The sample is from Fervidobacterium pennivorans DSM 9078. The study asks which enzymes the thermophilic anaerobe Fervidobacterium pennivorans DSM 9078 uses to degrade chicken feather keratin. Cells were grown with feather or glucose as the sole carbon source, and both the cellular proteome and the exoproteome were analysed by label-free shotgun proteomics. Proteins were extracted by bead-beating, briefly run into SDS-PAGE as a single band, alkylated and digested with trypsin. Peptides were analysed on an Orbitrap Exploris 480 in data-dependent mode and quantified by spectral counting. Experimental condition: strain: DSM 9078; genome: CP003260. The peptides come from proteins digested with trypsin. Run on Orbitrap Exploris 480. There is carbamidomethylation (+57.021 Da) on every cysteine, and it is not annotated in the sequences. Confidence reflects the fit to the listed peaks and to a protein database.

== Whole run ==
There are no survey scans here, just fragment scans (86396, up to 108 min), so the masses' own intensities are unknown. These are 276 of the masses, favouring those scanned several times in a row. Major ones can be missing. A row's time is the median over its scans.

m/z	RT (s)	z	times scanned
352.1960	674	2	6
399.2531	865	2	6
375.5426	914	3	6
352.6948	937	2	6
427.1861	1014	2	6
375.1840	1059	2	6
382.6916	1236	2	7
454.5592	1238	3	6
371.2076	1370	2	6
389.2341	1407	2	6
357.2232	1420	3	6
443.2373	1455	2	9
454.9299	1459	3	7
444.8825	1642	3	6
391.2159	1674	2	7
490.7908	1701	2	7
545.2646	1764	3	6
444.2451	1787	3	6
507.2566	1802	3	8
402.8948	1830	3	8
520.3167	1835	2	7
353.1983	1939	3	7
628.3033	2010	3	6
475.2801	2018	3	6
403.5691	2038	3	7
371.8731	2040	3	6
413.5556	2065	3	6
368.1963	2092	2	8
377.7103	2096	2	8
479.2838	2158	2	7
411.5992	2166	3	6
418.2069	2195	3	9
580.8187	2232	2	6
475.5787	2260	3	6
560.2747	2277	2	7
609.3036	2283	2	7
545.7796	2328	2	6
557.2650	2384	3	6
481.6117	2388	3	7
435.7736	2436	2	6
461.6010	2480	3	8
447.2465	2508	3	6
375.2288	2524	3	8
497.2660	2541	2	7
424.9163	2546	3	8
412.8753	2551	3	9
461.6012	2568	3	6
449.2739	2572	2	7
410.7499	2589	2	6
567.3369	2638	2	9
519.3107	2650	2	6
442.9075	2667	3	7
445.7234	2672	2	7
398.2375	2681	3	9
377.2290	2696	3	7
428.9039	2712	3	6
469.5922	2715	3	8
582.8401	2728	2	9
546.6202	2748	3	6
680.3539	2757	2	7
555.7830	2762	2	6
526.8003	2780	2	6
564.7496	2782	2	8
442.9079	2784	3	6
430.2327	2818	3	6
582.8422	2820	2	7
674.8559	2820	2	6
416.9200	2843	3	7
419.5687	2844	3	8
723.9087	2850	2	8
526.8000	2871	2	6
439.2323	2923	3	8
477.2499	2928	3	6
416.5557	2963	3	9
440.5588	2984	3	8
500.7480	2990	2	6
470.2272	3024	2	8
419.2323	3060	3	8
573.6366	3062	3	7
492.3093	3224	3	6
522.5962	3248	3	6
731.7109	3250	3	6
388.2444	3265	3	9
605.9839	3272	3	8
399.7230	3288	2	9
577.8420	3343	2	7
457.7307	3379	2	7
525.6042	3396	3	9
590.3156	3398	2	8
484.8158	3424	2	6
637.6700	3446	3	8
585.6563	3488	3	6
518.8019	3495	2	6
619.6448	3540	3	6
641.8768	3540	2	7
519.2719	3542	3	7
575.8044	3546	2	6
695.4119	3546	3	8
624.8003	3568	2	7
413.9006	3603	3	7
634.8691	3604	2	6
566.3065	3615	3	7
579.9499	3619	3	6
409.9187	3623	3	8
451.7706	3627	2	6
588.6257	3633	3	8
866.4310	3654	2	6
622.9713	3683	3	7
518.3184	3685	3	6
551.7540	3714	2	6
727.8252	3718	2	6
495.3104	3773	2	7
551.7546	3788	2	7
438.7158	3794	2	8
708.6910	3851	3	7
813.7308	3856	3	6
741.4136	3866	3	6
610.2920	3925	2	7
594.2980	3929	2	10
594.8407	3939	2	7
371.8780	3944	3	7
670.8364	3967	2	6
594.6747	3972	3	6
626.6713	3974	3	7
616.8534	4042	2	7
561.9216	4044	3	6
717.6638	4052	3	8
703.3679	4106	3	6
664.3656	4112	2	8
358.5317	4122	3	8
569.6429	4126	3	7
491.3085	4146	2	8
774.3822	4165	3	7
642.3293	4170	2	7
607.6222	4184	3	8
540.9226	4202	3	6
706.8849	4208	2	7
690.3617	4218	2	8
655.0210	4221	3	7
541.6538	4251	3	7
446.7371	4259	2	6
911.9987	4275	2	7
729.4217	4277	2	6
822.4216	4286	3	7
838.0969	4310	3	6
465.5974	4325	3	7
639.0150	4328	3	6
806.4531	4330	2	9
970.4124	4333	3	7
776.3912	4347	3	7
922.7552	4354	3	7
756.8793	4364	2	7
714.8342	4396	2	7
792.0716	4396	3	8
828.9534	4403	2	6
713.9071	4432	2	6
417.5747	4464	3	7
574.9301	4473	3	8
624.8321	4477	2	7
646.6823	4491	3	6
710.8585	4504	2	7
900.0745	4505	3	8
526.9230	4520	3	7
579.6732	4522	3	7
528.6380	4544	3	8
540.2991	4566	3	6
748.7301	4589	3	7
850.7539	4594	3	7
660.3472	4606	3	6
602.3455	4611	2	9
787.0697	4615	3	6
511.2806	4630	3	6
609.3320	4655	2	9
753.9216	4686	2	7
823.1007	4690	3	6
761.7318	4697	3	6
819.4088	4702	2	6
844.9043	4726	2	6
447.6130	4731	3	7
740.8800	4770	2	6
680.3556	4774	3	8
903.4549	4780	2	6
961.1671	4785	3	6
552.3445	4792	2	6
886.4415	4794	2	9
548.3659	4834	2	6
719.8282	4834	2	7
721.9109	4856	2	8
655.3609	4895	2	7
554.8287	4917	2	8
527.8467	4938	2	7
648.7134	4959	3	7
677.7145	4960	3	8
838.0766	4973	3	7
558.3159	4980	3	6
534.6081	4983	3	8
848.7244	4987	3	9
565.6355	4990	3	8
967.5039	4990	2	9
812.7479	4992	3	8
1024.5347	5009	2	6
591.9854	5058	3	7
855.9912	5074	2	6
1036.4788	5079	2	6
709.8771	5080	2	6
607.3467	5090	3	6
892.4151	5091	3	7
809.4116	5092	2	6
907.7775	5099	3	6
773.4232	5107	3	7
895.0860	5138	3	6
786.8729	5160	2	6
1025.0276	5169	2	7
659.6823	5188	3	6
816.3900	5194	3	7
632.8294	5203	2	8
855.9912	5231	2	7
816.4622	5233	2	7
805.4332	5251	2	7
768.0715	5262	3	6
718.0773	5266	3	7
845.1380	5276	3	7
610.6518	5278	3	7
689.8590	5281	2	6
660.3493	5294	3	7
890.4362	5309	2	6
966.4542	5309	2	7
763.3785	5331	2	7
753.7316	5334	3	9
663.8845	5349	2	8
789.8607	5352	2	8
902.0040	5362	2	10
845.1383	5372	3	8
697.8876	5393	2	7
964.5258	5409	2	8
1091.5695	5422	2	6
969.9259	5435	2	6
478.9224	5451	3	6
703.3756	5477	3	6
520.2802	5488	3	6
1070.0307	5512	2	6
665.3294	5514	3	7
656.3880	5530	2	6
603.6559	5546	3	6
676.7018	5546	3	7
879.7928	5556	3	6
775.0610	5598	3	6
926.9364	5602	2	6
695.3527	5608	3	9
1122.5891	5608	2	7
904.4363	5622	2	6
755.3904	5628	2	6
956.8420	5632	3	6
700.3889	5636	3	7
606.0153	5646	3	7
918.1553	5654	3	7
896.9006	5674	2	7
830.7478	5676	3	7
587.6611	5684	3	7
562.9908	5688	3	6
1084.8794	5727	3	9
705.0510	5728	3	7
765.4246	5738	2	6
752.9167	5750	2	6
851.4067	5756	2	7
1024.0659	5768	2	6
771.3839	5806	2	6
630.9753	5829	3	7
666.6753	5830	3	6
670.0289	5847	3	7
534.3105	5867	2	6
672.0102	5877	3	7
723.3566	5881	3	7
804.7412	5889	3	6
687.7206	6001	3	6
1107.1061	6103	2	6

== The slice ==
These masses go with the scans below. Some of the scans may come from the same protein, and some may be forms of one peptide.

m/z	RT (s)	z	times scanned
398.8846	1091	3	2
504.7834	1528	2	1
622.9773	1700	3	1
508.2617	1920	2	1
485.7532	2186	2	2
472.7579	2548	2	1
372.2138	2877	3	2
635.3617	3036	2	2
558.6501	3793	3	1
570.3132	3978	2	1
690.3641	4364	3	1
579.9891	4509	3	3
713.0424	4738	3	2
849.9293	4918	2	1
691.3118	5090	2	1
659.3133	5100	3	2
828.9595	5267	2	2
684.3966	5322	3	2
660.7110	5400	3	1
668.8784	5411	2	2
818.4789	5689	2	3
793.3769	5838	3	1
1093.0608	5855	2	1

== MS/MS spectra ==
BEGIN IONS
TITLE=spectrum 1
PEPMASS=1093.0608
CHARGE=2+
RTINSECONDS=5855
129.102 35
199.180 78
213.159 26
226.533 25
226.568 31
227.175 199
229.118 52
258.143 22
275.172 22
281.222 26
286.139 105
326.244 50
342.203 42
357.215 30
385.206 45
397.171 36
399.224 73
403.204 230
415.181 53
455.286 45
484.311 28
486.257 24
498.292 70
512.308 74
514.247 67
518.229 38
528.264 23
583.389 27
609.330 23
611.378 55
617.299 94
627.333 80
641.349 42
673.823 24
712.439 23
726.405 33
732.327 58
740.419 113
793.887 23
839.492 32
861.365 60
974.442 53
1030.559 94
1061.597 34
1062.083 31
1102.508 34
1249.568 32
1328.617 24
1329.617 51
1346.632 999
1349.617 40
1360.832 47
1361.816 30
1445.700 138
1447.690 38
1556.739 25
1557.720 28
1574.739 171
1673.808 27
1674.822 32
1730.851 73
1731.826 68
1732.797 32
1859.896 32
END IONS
Peptide matches:
1. ILVEGVEVPFQIEDVDGNGR: 99%
Source protein: EF-hand domain-containing protein (Ferpe_1780, H9UE90)
Peak assignments: a2 199.18 | int(LV) 213.16 | b2 227.18 | int(VE) 229.12 | int(VEG) 286.14 | b3 326.24 | int(LVE) 342.20 | int(VEGV) 385.21 | int(LVEG) 399.22 | y4 403.20 | int(EGVE) 415.18 | b4 455.29 | a5 484.31 | b5 512.31 | y5 518.23 | b6 611.38 | y6 617.30 | y12²⁺ 673.82 | y7 732.33 | b7 740.42 | b8 839.49 | y8 861.37 | y9 974.44 | y10 1102.51 | y11 1249.57 | y12-H2O 1328.62 | y12-NH3 1329.62 | y12 1346.63 | y13 1445.70 | y14-H2O 1556.74 | y14-NH3 1557.72 | y14 1574.74 | y15 1673.81 | y15+i 1674.82 | y16 1730.85 | y17 1859.90

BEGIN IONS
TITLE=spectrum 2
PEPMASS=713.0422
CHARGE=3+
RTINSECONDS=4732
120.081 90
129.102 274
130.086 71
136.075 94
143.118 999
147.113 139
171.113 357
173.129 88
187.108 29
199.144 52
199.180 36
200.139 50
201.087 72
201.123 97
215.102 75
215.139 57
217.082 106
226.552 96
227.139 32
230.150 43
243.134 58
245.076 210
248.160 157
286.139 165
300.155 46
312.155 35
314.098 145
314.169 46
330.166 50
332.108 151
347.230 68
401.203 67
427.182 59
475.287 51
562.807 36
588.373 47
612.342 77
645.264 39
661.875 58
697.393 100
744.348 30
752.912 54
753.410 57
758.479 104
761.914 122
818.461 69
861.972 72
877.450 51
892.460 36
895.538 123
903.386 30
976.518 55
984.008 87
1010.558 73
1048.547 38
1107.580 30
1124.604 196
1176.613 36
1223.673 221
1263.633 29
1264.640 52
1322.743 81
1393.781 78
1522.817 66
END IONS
Peptide matches:
1. AVDESIEAVVNDHGLLQVTK: 99%
Source protein: EF-hand domain-containing protein (Ferpe_1780, H9UE90)
Peak assignments: y1-H2O 129.10 | y1-NH3 130.09 | a2 143.12 | y1 147.11 | b2 171.11 | int(SI-CO) 173.13 | int(VD-CO) 187.11 | int(VV) 199.14 | int(EA) 201.09 | int(SI) 201.12 | int(VD) 215.10 | int(IE-CO) 215.14 | int(ES) 217.08 | y2-H2O 230.15 | int(IE) 243.13 | int(DE) 245.08 | y2 248.16 | b3 286.14 | int(EAV) 300.16 | int(ESI-H2O) 312.16 | int(DES-H2O) 314.10 | int(IEA) 314.17 | int(ESI) 330.17 | int(DES) 332.11 | y3 347.23 | int(SIEA) 401.20 | y4 475.29 | y10²⁺ 562.81 | y5 588.37 | y11²⁺ 612.34 | y12²⁺ 661.88 | y13²⁺ 697.39 | y14-H2O²⁺ 752.91 | y14-H2O²⁺+i 753.41 | y7 758.48 | y14²⁺ 761.91 | y15²⁺ 818.46 | y16²⁺ 861.97 | y8 895.54 | y18²⁺ 984.01 | y9 1010.56 | y10-NH3 1107.58 | y10 1124.60 | y11 1223.67 | y12 1322.74 | y13 1393.78 | y14 1522.82

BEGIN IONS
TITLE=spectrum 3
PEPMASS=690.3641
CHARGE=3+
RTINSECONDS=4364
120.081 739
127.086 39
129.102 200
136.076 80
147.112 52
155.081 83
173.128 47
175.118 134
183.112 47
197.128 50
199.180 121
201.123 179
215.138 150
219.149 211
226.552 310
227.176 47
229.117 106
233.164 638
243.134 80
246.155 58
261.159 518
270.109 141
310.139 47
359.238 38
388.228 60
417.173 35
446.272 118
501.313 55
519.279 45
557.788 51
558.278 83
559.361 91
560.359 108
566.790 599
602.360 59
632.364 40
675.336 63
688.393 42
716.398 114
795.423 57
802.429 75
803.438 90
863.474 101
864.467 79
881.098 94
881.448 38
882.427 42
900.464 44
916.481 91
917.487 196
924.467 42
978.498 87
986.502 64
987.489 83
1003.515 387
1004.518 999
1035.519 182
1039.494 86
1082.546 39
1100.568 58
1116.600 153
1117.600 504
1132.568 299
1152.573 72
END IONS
Peptide matches: not identified
Seems to contain ions of: FLISNNEISLAR (2+, m/z 688.88): y1 175.12 | y2 246.16 | b2 261.16 | y3 359.24 | y4 446.27 | y8 916.48 | y9 1003.52 | y10 1116.60

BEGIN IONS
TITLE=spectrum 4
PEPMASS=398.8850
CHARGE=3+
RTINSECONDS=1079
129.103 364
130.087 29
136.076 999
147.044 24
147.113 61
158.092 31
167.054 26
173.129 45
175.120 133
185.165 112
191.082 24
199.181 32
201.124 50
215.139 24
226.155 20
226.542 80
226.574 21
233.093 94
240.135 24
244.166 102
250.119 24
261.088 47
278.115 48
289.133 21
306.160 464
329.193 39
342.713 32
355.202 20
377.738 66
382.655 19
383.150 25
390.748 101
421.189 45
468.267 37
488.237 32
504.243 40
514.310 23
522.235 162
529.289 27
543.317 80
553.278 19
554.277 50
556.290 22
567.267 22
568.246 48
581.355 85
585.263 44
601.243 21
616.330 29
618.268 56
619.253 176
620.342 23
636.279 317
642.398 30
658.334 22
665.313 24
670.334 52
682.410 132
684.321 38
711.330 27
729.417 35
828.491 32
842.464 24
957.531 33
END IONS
Peptide matches: no confident match

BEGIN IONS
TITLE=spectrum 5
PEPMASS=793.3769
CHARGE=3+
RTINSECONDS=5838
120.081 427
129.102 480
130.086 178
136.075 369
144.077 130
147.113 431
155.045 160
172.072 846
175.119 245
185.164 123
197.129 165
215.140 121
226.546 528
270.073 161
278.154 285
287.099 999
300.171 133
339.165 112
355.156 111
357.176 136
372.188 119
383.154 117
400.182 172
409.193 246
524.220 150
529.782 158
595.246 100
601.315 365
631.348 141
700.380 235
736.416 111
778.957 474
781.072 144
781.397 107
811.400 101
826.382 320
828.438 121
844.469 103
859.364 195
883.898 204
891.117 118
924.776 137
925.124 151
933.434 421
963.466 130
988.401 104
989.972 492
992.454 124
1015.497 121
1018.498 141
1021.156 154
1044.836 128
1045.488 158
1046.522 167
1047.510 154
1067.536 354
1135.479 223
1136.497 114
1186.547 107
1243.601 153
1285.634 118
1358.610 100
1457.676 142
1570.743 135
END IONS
Peptide matches:
1. NGDILVDNRFVFETYADMMK: 99%
Source protein: EF-hand domain-containing protein (Ferpe_1780, H9UE90)
Peak assignments: F immonium 120.08 | y1-H2O 129.10 | y1-NH3 130.09 | Y immonium 136.08 | a2 144.08 | y1 147.11 | b2-NH3 155.05 | b2 172.07 | b3-NH3 270.07 | y2 278.15 | b3 287.10 | a4 372.19 | b4-NH3 383.15 | b4 400.18 | y3 409.19 | y4 524.22 | y13²⁺ 826.38 | y7 859.36 | y14²⁺ 883.90 | y15²⁺ 933.43 | y8 988.40 | y16²⁺ 989.97 | y17²⁺ 1046.52 | y9 1135.48

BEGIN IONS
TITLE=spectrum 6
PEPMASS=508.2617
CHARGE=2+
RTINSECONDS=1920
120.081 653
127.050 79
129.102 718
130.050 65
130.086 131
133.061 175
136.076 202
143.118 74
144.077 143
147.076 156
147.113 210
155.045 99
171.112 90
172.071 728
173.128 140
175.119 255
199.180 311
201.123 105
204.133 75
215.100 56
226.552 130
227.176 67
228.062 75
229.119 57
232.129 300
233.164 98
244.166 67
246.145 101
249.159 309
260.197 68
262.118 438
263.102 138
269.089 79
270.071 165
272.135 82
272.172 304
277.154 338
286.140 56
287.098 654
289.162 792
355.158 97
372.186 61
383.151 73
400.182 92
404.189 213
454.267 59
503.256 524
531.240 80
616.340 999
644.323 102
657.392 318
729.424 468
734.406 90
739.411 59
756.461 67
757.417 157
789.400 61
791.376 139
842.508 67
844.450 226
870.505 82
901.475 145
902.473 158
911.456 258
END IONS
Compared with scan 5, the neutral mass is about 1362.60 Da lighter. The peaks in common include scan 5's b2, b3 and b4.
Peptide matches:
1. NGDILVDNR: 99%
Source protein: EF-hand domain-containing protein (Ferpe_1780, H9UE90)
Peak assignments: a2 144.08 | b2-NH3 155.05 | b2 172.07 | y1 175.12 | int(IL-CO) 199.18 | int(DI-CO) 201.12 | int(VD) 215.10 | int(IL) 227.18 | int(DI) 229.12 | b3-H2O 269.09 | b3-NH3 270.07 | y2-NH3 272.14 | int(GDI) 286.14 | b3 287.10 | y2 289.16 | a4 372.19 | b4-NH3 383.15 | b4 400.18 | y3 404.19 | y4 503.26 | y5 616.34 | y6 729.42 | y7 844.45 | y8 901.48 | y8+i 902.47

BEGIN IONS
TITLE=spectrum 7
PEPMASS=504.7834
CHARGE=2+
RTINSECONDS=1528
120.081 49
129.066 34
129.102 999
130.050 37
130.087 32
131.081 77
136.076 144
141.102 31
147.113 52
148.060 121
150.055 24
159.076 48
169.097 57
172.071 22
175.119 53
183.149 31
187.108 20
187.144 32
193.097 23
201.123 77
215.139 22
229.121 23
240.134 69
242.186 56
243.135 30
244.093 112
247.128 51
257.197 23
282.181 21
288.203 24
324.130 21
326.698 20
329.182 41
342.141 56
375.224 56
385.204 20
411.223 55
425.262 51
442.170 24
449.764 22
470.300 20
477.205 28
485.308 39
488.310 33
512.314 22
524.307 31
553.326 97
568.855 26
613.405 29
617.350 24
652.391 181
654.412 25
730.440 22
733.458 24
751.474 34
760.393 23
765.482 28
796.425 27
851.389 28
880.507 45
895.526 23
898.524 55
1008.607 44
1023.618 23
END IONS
Peptide matches:
1. AGDIVQHLR: 99%
Source protein: EF-hand domain-containing protein (Ferpe_1780, H9UE90)
Peak assignments: b2 129.07 | y1 175.12 | b3 244.09 | y2 288.20 | y5²⁺ 326.70 | y3 425.26 | y4 553.33 | y5 652.39 | y6 765.48 | y7 880.51

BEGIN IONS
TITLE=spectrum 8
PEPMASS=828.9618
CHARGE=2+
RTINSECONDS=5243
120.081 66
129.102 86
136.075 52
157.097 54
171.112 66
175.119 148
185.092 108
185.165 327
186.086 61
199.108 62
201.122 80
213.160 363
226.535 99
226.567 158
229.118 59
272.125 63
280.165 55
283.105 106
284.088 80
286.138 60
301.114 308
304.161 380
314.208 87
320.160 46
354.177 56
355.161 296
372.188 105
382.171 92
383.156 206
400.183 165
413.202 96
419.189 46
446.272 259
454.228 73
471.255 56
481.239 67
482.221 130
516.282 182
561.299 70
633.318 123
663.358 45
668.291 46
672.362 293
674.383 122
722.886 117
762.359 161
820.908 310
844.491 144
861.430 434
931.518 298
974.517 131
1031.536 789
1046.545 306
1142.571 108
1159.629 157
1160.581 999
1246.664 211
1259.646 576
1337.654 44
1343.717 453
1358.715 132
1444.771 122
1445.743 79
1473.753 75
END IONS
Peptide matches:
1. IVTPSLDSGILDGITR: 99%
Source protein: Branched-chain amino acid aminotransferase/4-amino-4-deoxychorismate lyase (Ferpe_1077, H9UCD9)
Peak assignments: y1 175.12 | a2 185.17 | b2 213.16 | int(TPS) 286.14 | b3 314.21 | int(PSLD) 413.20 | y4 446.27 | y5 561.30 | y13-H2O²⁺ 663.36 | y13²⁺ 672.36 | y6 674.38 | y14²⁺ 722.89 | y8 844.49 | y9 931.52 | y10 1046.55 | y11 1159.63 | y12 1246.66 | y13 1343.72 | y14 1444.77
Likely interfering peptide: QGDVVEGIVETIDER (2+, m/z 829.92): b2 186.09 | b3 301.11 | y2 304.16 | b4 400.18 | y3 419.19 | y5 633.32 | y6 762.36 | y7 861.43 | y8 974.52 | y9 1031.54 | y10 1160.58 | y11 1259.65 | y12 1358.72

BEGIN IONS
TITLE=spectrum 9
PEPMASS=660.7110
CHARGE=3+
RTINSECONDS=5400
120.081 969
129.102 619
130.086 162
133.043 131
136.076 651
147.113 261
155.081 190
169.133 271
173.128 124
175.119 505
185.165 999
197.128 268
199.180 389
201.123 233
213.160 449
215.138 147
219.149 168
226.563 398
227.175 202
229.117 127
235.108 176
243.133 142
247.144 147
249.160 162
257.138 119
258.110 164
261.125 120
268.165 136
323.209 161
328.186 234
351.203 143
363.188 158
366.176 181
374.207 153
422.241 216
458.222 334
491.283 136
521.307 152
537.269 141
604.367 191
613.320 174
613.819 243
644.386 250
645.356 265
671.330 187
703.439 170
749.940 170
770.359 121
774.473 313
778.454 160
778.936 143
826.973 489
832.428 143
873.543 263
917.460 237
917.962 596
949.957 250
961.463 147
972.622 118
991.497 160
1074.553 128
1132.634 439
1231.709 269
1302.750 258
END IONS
Peptide matches:
1. VLDPGPVAVCVVAVLKSEK: 99%
Source protein: EF-hand domain-containing protein (Ferpe_1780, H9UE90)
Peak assignments: y1-H2O 129.10 | y1-NH3 130.09 | C(cam) immonium 133.04 | y1 147.11 | a2 185.17 | b2 213.16 | int(PVA) 268.17 | b3 328.19 | int(PGPV) 351.20 | y3 363.19 | int(PGPVA) 422.24 | y4 491.28 | int(PGPVAV) 521.31 | y5 604.37 | y6 703.44 | y14²⁺ 749.94 | y7 774.47 | y15²⁺ 778.45 | y16²⁺ 826.97 | y8 873.54 | y9 972.62 | y10 1132.63 | y11 1231.71 | y12 1302.75

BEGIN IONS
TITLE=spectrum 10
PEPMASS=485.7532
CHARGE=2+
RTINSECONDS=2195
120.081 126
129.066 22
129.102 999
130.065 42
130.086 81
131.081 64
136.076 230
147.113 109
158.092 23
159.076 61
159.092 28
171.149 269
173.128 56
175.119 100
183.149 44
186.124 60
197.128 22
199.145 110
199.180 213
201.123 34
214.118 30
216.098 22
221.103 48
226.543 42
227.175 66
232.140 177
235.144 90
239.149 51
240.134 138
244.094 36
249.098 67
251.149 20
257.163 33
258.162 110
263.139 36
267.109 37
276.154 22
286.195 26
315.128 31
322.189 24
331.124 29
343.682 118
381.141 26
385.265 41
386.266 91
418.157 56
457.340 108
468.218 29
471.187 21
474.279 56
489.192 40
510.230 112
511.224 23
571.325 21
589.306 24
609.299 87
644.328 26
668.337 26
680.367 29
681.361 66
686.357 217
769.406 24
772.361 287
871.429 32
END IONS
Peptide matches:
1. VVYVYDGR: 99%
Source protein: Branched-chain amino acid aminotransferase/4-amino-4-deoxychorismate lyase (Ferpe_1077, H9UCD9)
Peak assignments: Y immonium 136.08 | y1-NH3 158.09 | a2 171.15 | y1 175.12 | b2 199.15 | y2 232.14 | y4 510.23 | y5 609.30 | y6 772.36 | y7 871.43

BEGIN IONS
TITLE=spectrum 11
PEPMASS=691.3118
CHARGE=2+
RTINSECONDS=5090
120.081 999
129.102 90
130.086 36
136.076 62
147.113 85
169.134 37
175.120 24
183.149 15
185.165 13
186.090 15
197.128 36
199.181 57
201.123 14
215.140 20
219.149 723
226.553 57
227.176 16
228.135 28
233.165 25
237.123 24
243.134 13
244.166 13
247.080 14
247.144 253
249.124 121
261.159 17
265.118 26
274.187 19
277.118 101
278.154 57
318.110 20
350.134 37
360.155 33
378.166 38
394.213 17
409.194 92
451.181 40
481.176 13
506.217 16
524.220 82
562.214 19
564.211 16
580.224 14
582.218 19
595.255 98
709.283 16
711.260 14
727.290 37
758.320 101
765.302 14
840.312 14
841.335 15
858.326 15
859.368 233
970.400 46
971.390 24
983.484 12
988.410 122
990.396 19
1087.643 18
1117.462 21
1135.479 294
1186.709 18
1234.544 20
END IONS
Relative to scan 5, the neutral mass is about 996.50 Da lighter. Shared peaks include scan 5's y1, y2, y3, y4, y7, y8 and y9.
Peptide matches:
1. FVFETYADMMK: 99%
Source protein: EF-hand domain-containing protein (Ferpe_1780, H9UE90)
Peak assignments: F immonium 120.08 | y1-H2O 129.10 | y1-NH3 130.09 | Y immonium 136.08 | y1 147.11 | a2 219.15 | int(TY-CO) 237.12 | b2 247.14 | int(FE-CO) 249.12 | int(TY) 265.12 | int(FE) 277.12 | y2 278.15 | int(ADM) 318.11 | int(YAD) 350.13 | int(FET-H2O) 360.16 | int(FET) 378.17 | b3 394.21 | y3 409.19 | int(TYAD) 451.18 | int(YADM) 481.18 | y4 524.22 | y5 595.26 | y6 758.32 | y7 859.37 | y8-H2O 970.40 | y8-NH3 971.39 | y8 988.41 | y9-H2O 1117.46 | y9 1135.48 | y10 1234.54

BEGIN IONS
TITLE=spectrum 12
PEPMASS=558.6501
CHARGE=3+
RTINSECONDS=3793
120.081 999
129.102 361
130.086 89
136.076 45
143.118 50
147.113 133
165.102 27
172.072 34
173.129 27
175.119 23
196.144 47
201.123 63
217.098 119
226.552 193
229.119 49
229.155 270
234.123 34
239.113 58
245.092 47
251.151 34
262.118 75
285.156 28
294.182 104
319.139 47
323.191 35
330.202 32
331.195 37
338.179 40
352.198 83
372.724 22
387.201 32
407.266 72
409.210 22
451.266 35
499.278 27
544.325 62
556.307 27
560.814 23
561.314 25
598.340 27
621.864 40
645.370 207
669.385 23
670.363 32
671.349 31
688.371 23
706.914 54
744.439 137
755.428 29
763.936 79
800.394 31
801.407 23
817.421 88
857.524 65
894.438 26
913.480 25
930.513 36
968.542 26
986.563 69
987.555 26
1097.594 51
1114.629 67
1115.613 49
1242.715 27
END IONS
Peptide matches:
1. FNGLKQELVTHLFK: 99%
Source protein: EF-hand domain-containing protein (Ferpe_1780, H9UE90)
Peak assignments: F immonium 120.08 | y1-H2O 129.10 | y1-NH3 130.09 | y1 147.11 | int(NG) 172.07 | int(VT-CO) 173.13 | int(VT) 201.12 | a2 234.12 | int(TH) 239.11 | b2-NH3 245.09 | int(HL) 251.15 | b2 262.12 | int(NGL) 285.16 | y2 294.18 | b3 319.14 | y5²⁺ 323.19 | int(VTH) 338.18 | int(THL) 352.20 | y6²⁺ 372.72 | y3 407.27 | b7²⁺ 409.21 | int(LVTH) 451.27 | y4 544.33 | y10²⁺ 621.86 | y5 645.37 | b6-H2O 670.36 | b6-NH3 671.35 | b6 688.37 | y12²⁺ 706.91 | y6 744.44 | y13²⁺ 763.94 | b7-NH3 800.39 | b7 817.42 | y7 857.52 | b8-NH3 913.48 | b8 930.51 | y8-H2O 968.54 | y8 986.56 | y9-NH3 1097.59 | y9 1114.63 | y10 1242.72

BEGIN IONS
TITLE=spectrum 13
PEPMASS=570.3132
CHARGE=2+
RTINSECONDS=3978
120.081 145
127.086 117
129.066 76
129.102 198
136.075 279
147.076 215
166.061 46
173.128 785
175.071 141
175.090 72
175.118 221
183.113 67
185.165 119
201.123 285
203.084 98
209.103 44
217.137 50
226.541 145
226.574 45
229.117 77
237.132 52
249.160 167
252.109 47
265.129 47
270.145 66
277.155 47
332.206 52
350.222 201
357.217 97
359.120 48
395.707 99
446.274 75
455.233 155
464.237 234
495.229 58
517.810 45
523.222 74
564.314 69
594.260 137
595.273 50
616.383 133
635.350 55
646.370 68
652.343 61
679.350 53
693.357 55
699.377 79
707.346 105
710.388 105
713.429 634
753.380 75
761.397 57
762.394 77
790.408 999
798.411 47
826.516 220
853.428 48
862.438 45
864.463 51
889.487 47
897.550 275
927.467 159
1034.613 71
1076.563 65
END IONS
Peptide matches: not identified
Seems to contain ions of: SSIGDVNHALPGLSLAR (3+, m/z 569.64): b2 175.07 | y1 175.12 | y4 446.27 | y7 713.43 | y8 826.52 | y9 897.55 | y10 1034.61

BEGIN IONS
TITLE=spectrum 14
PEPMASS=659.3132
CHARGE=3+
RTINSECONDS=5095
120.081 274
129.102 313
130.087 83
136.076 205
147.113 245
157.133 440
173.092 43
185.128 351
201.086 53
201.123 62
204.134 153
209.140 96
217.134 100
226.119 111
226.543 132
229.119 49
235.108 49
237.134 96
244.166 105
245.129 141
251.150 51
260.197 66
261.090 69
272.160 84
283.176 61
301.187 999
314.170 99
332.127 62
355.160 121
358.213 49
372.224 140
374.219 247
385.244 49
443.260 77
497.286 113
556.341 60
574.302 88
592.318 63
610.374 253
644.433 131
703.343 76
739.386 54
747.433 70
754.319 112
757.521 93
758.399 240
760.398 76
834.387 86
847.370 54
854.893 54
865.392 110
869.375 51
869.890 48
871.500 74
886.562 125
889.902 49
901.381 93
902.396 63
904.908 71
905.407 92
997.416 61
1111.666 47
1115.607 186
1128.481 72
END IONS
Peptide matches: no peptide assigned
Seems to contain ions of: IDDKEYTPQEISALILK (3+, m/z 659.36): y1 147.11 | b2 229.12 | y2 260.20 | y6 644.43 | y7 757.52 | b7 865.39 | y8 886.56 | y10 1111.67

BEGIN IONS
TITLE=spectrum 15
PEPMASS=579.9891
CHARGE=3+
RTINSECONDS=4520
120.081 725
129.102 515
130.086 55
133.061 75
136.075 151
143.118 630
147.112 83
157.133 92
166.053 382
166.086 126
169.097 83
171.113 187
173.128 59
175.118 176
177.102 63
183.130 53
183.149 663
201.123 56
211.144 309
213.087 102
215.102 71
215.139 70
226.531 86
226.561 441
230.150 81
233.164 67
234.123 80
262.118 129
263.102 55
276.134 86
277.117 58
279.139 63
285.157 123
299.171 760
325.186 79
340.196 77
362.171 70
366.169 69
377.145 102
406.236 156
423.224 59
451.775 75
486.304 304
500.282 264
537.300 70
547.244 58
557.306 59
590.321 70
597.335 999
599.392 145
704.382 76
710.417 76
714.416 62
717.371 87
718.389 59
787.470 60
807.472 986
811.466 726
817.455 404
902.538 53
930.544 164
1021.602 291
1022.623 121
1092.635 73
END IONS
Peptide matches: unidentified
Seems to contain ions of: TGKVGFIGGIPIPPVER (3+, m/z 579.67): y1 175.12 | y4 500.28 | y5 597.34 | y6 710.42 | y7 807.47 | b9 817.46 | b10 930.54

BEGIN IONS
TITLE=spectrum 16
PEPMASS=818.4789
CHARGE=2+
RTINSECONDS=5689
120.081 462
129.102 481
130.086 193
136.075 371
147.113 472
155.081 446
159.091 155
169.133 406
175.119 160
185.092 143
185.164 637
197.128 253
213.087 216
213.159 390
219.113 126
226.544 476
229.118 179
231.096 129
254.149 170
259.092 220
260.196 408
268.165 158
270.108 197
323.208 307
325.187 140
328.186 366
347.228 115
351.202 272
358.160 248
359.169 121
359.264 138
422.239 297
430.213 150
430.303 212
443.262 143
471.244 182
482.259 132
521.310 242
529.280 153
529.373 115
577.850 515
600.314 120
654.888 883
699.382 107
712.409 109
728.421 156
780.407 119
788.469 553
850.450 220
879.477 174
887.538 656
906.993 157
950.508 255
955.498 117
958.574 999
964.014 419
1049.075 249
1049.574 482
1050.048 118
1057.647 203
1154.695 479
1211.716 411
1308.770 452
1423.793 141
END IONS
Relative to scan 9, this peptide measures about 344.17 Da lighter. Recurring here: scan 9's b2, b3 and y1. Moved by the same mass: that scan's y5 to 260.20 (y2 here), y6 to 359.26 (y3 here), y7 to 430.30 (y4 here), y8 to 529.37 (y5 here), y10 to 788.47 (y7 here).
Peptide matches:
1. VLDPGPVAVCVVAVLK: 99%
Source protein: EF-hand domain-containing protein (Ferpe_1780, H9UE90)
Peak assignments: y1-H2O 129.10 | y1-NH3 130.09 | y1 147.11 | int(PG) 155.08 | int(PV-CO) 169.13 | int(DP-CO) 185.09 | a2 185.16 | int(PV) 197.13 | int(DP) 213.09 | b2 213.16 | int(LD) 229.12 | int(GPV) 254.15 | y2 260.20 | int(PVA) 268.17 | int(DPG) 270.11 | int(GPVA) 325.19 | b3 328.19 | int(PGPV) 351.20 | y3 359.26 | int(PGPVA) 422.24 | int(VAVC) 430.21 | y4 430.30 | b5 482.26 | int(PGPVAV) 521.31 | y5 529.37 | y11²⁺ 577.85 | y13²⁺ 654.89 | y7 788.47 | y8 887.54 | y9 958.57 | y10 1057.65 | y11 1154.70 | y12 1211.72 | y13 1308.77 | y14 1423.79

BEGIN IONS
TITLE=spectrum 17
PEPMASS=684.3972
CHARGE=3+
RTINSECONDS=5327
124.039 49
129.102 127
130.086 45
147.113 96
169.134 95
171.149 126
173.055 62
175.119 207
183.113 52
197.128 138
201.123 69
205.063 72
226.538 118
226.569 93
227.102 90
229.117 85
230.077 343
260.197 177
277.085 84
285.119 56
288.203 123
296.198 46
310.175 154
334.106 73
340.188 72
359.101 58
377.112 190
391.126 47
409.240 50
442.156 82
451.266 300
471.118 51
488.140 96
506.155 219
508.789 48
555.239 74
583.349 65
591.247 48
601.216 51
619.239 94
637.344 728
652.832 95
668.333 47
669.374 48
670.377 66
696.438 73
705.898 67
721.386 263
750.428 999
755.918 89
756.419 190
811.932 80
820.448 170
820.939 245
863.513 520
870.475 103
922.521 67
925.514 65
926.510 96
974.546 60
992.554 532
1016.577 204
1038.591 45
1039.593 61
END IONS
Peptide matches:
1. IGVAEILPEIPVVPADYKK: 90%
Source protein: EF-hand domain-containing protein (Ferpe_1780, H9UE90)
Peak assignments: y1-H2O 129.10 | y1-NH3 130.09 | y1 147.11 | y8-H2O²⁺ 451.27 | y9²⁺ 508.79 | b6 583.35 | y12-H2O²⁺ 669.37 | b7 696.44 | y6 721.39 | y7 820.45 | b9 922.52 | y9 1016.58
Likely interfering peptide: DGGM[Oxidation]EIIWYLR (2+, m/z 684.83): b2 173.06 | y1 175.12 | b3 230.08 | y2 288.20 | b4 377.11 | b5 506.16 | b6 619.24 | y4 637.34 | y5 750.43 | y6 863.51 | y7 992.55

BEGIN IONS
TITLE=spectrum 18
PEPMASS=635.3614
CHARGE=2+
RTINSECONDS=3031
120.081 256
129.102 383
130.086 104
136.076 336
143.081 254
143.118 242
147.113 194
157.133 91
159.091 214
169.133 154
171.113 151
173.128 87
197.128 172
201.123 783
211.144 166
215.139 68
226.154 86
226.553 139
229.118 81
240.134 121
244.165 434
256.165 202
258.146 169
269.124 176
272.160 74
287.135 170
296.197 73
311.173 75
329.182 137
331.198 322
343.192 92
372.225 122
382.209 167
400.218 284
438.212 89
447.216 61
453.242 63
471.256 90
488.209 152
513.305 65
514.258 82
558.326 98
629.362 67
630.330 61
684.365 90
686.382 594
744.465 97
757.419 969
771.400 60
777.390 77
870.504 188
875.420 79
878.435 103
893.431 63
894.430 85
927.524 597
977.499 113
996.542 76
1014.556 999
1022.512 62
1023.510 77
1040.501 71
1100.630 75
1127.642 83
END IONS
Peptide matches: unknown

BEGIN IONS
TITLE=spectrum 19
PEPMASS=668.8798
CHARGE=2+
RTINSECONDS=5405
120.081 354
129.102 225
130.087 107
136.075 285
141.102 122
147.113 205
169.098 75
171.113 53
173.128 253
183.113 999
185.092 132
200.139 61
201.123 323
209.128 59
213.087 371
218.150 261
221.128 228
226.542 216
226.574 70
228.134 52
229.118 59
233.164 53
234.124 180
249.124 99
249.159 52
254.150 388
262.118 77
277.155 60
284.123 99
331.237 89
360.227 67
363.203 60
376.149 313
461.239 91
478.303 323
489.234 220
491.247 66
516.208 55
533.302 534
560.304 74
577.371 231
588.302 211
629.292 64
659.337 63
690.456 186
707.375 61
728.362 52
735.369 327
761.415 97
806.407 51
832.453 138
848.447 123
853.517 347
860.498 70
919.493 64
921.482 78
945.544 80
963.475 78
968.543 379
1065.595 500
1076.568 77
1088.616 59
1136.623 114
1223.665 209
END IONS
Peptide matches:
1. ISAPDYLVFIAK: 99%
Source protein: EF-hand domain-containing protein (Ferpe_1780, H9UE90)
Peak assignments: F immonium 120.08 | y1-H2O 129.10 | y1-NH3 130.09 | Y immonium 136.08 | int(AP-CO) 141.10 | y1 147.11 | int(AP) 169.10 | a2 173.13 | b2-H2O 183.11 | int(PD-CO) 185.09 | y2-H2O 200.14 | b2 201.12 | int(PD) 213.09 | y2 218.15 | int(YL-CO) 249.16 | b3-H2O 254.15 | int(YL) 277.16 | int(APD) 284.12 | y3 331.24 | int(LVF) 360.23 | int(PDY) 376.15 | y4 478.30 | int(PDYL) 489.23 | int(DYLV) 491.25 | y9²⁺ 533.30 | y10-NH3²⁺ 560.30 | y5 577.37 | int(PDYLV) 588.30 | b6-H2O 629.29 | y6 690.46 | y7 853.52 | y8 968.54 | y9 1065.60 | y11 1223.67
Likely interfering peptide: NFLDLSVSEWK (2+, m/z 669.34): b2 262.12 | y6 735.37 | y7 848.45 | y8 963.48 | y9 1076.57

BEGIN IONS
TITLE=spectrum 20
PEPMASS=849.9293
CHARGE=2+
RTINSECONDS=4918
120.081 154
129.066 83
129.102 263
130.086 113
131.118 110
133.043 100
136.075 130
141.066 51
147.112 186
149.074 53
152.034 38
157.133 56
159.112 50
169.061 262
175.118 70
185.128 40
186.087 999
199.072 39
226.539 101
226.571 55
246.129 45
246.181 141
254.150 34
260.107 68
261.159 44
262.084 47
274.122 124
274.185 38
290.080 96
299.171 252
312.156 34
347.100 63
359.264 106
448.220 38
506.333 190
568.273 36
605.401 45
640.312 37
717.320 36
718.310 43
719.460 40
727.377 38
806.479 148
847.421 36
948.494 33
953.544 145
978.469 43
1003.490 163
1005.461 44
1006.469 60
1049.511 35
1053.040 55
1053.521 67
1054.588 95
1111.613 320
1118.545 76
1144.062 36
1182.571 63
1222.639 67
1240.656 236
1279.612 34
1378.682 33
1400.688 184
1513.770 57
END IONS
Peptide matches:
1. GQLCEGTFSNVFLVK: 99%
Source protein: Branched-chain amino acid aminotransferase/4-amino-4-deoxychorismate lyase (Ferpe_1077, H9UCD9)
Peak assignments: F immonium 120.08 | y1-H2O 129.10 | y1-NH3 130.09 | C(cam) immonium 133.04 | y1 147.11 | b2-NH3 169.06 | b2 186.09 | y2 246.18 | int(FL) 261.16 | int(CE-CO) 262.08 | int(LC) 274.12 | int(CE) 290.08 | b3 299.17 | int(CEG) 347.10 | y3 359.26 | int(FSNV) 448.22 | y4 506.33 | y5 605.40 | y7 806.48 | y8 953.54 | y9 1054.59 | y10 1111.61 | y11-H2O 1222.64 | y11 1240.66 | y12 1400.69 | y13 1513.77

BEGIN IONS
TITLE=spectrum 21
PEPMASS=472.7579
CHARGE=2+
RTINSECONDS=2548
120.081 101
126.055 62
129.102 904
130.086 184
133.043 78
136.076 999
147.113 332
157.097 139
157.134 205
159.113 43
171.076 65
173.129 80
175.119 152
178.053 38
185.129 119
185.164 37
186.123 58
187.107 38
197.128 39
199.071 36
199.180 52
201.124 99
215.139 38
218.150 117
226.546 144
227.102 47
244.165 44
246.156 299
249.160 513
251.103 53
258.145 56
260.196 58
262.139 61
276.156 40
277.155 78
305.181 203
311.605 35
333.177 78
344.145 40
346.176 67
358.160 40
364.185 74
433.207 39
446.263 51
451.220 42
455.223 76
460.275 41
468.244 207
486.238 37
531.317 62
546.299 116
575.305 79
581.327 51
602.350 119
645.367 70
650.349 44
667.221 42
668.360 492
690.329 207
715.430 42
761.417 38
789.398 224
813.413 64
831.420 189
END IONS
Peptide matches:
1. LYSIYSAK: 99%
Source protein: EF-hand domain-containing protein (Ferpe_1780, H9UE90)
Peak assignments: y1-H2O 129.10 | y1-NH3 130.09 | Y immonium 136.08 | y1 147.11 | y2-NH3 201.12 | y2 218.15 | a2 249.16 | int(YS) 251.10 | b2 277.16 | y3 305.18 | b3-H2O 346.18 | b3 364.19 | y4-NH3 451.22 | y4 468.24 | y5 581.33 | y6-H2O 650.35 | y6 668.36 | y7-H2O 813.41 | y7 831.42
Likely interfering peptide: GVVDELADK (2+, m/z 473.25): b2 157.10 | y2 262.14 | y3 333.18 | y4 446.26 | y5 575.31 | y6 690.33 | y7 789.40

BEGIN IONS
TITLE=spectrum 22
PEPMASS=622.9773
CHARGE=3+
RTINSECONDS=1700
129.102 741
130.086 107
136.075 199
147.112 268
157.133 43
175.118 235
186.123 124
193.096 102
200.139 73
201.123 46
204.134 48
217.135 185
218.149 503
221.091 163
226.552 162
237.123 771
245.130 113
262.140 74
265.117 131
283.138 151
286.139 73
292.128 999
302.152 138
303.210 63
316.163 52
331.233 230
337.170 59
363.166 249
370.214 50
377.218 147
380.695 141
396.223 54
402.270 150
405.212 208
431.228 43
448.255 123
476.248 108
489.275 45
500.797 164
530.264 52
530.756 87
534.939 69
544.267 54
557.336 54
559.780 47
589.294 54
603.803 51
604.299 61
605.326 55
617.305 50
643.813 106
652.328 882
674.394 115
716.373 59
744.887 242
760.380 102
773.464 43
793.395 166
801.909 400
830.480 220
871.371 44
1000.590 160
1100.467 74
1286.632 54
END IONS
Peptide matches:
1. TYNGKPFAIDEHYRR: 99%
Source protein: Branched-chain amino acid aminotransferase/4-amino-4-deoxychorismate lyase (Ferpe_1077, H9UCD9)
Peak assignments: Y immonium 136.08 | y1 175.12 | a2 237.12 | b2 265.12 | int(PFA) 316.16 | y5²⁺ 380.70 | y8²⁺ 530.26 | y13³⁺ 534.94 | y14³⁺ 589.29 | y9²⁺ 603.80 | prec-NH3³⁺ 617.31 | y10-NH3²⁺ 643.81 | y10²⁺ 652.33 | y11²⁺ 716.37 | y12²⁺ 744.89 | y5 760.38 | y13-NH3²⁺ 793.40 | y13²⁺ 801.91 | y10-NH3 1286.63

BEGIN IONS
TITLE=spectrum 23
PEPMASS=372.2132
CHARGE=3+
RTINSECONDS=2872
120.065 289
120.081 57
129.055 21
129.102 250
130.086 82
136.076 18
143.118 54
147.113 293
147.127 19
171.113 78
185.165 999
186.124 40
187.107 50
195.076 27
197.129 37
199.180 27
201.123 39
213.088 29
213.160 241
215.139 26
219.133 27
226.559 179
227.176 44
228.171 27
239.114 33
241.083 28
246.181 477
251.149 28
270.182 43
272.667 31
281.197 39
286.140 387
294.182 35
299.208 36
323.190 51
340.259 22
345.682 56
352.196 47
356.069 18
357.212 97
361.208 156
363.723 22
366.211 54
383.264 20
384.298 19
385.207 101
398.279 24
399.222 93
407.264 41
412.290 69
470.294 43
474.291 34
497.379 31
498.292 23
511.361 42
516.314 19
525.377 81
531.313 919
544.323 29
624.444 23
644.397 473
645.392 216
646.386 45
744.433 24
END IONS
Relative to scan 12, this peptide measures about 559.31 Da lighter. Shared peaks include scan 12's y1, y2, y3, y4, y5²⁺ and y6.
Peptide matches:
1. QELVTHLFK: 90%
Source protein: EF-hand domain-containing protein (Ferpe_1780, H9UE90)
Peak assignments: F immonium 120.08 | y1-H2O 129.10 | y1-NH3 130.09 | y1 147.11 | b2-NH3 241.08 | y4²⁺ 272.67 | y2 294.18 | y5²⁺ 323.19 | b6-H2O²⁺ 345.68 | y6-H2O²⁺ 363.72 | prec-H2O³⁺ 366.21 | y3 407.26 | y4 544.32 | y6 744.43
Likely interfering peptide: VLGIDVK (2+, m/z 372.24): b2 213.16 | y2 246.18 | b3 270.18 | y3 361.21 | b4 383.26 | y4 474.29 | b5 498.29 | y5 531.31 | y6 644.40

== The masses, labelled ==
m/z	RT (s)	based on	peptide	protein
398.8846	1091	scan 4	unlabelled	-
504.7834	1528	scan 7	AGDIVQHLR	EF-hand domain-containing protein (H9UE90)
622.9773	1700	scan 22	TYNGKPFAIDEHYRR	Branched-chain amino acid aminotransferase/4-amino-4-deoxychorismate lyase (H9UCD9)
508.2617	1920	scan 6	NGDILVDNR	EF-hand domain-containing protein (H9UE90)
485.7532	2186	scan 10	VVYVYDGR	Branched-chain amino acid aminotransferase/4-amino-4-deoxychorismate lyase (H9UCD9)
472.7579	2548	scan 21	LYSIYSAK	EF-hand domain-containing protein (H9UE90)
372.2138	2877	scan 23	QELVTHLFK	EF-hand domain-containing protein (H9UE90)
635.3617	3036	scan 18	unlabelled	-
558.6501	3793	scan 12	FNGLKQELVTHLFK	EF-hand domain-containing protein (H9UE90)
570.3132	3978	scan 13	unlabelled	-
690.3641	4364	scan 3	unlabelled	-
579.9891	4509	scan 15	unlabelled	-
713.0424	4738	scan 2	AVDESIEAVVNDHGLLQVTK	EF-hand domain-containing protein (H9UE90)
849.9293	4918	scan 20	GQLCEGTFSNVFLVK	Branched-chain amino acid aminotransferase/4-amino-4-deoxychorismate lyase (H9UCD9)
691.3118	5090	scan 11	FVFETYADMMK	EF-hand domain-containing protein (H9UE90)
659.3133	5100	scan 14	unlabelled	-
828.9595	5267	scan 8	IVTPSLDSGILDGITR	Branched-chain amino acid aminotransferase/4-amino-4-deoxychorismate lyase (H9UCD9)
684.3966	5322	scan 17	IGVAEILPEIPVVPADYKK	EF-hand domain-containing protein (H9UE90)
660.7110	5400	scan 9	VLDPGPVAVCVVAVLKSEK	EF-hand domain-containing protein (H9UE90)
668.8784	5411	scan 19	ISAPDYLVFIAK	EF-hand domain-containing protein (H9UE90)
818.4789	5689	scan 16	VLDPGPVAVCVVAVLK	EF-hand domain-containing protein (H9UE90)
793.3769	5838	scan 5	NGDILVDNRFVFETYADMMK	EF-hand domain-containing protein (H9UE90)
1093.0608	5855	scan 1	ILVEGVEVPFQIEDVDGNGR	EF-hand domain-containing protein (H9UE90)

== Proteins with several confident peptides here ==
- Scans 1, 2, 5, 6, 7, 9, 11, 12, 16, 17, 19, 21 and 23: 13 peptides of EF-hand domain-containing protein (Ferpe_1780, H9UE90). These scans cover residues 58-89, 123-142, 191-243, 333-351 and 400-416 of its 439 residues.
- Scans 8, 10, 20 and 22: 4 peptides of Branched-chain amino acid aminotransferase/4-amino-4-deoxychorismate lyase (Ferpe_1077, H9UCD9). These scans cover residues 23-37, 69-76, 141-155 and 159-174 of its 245 residues.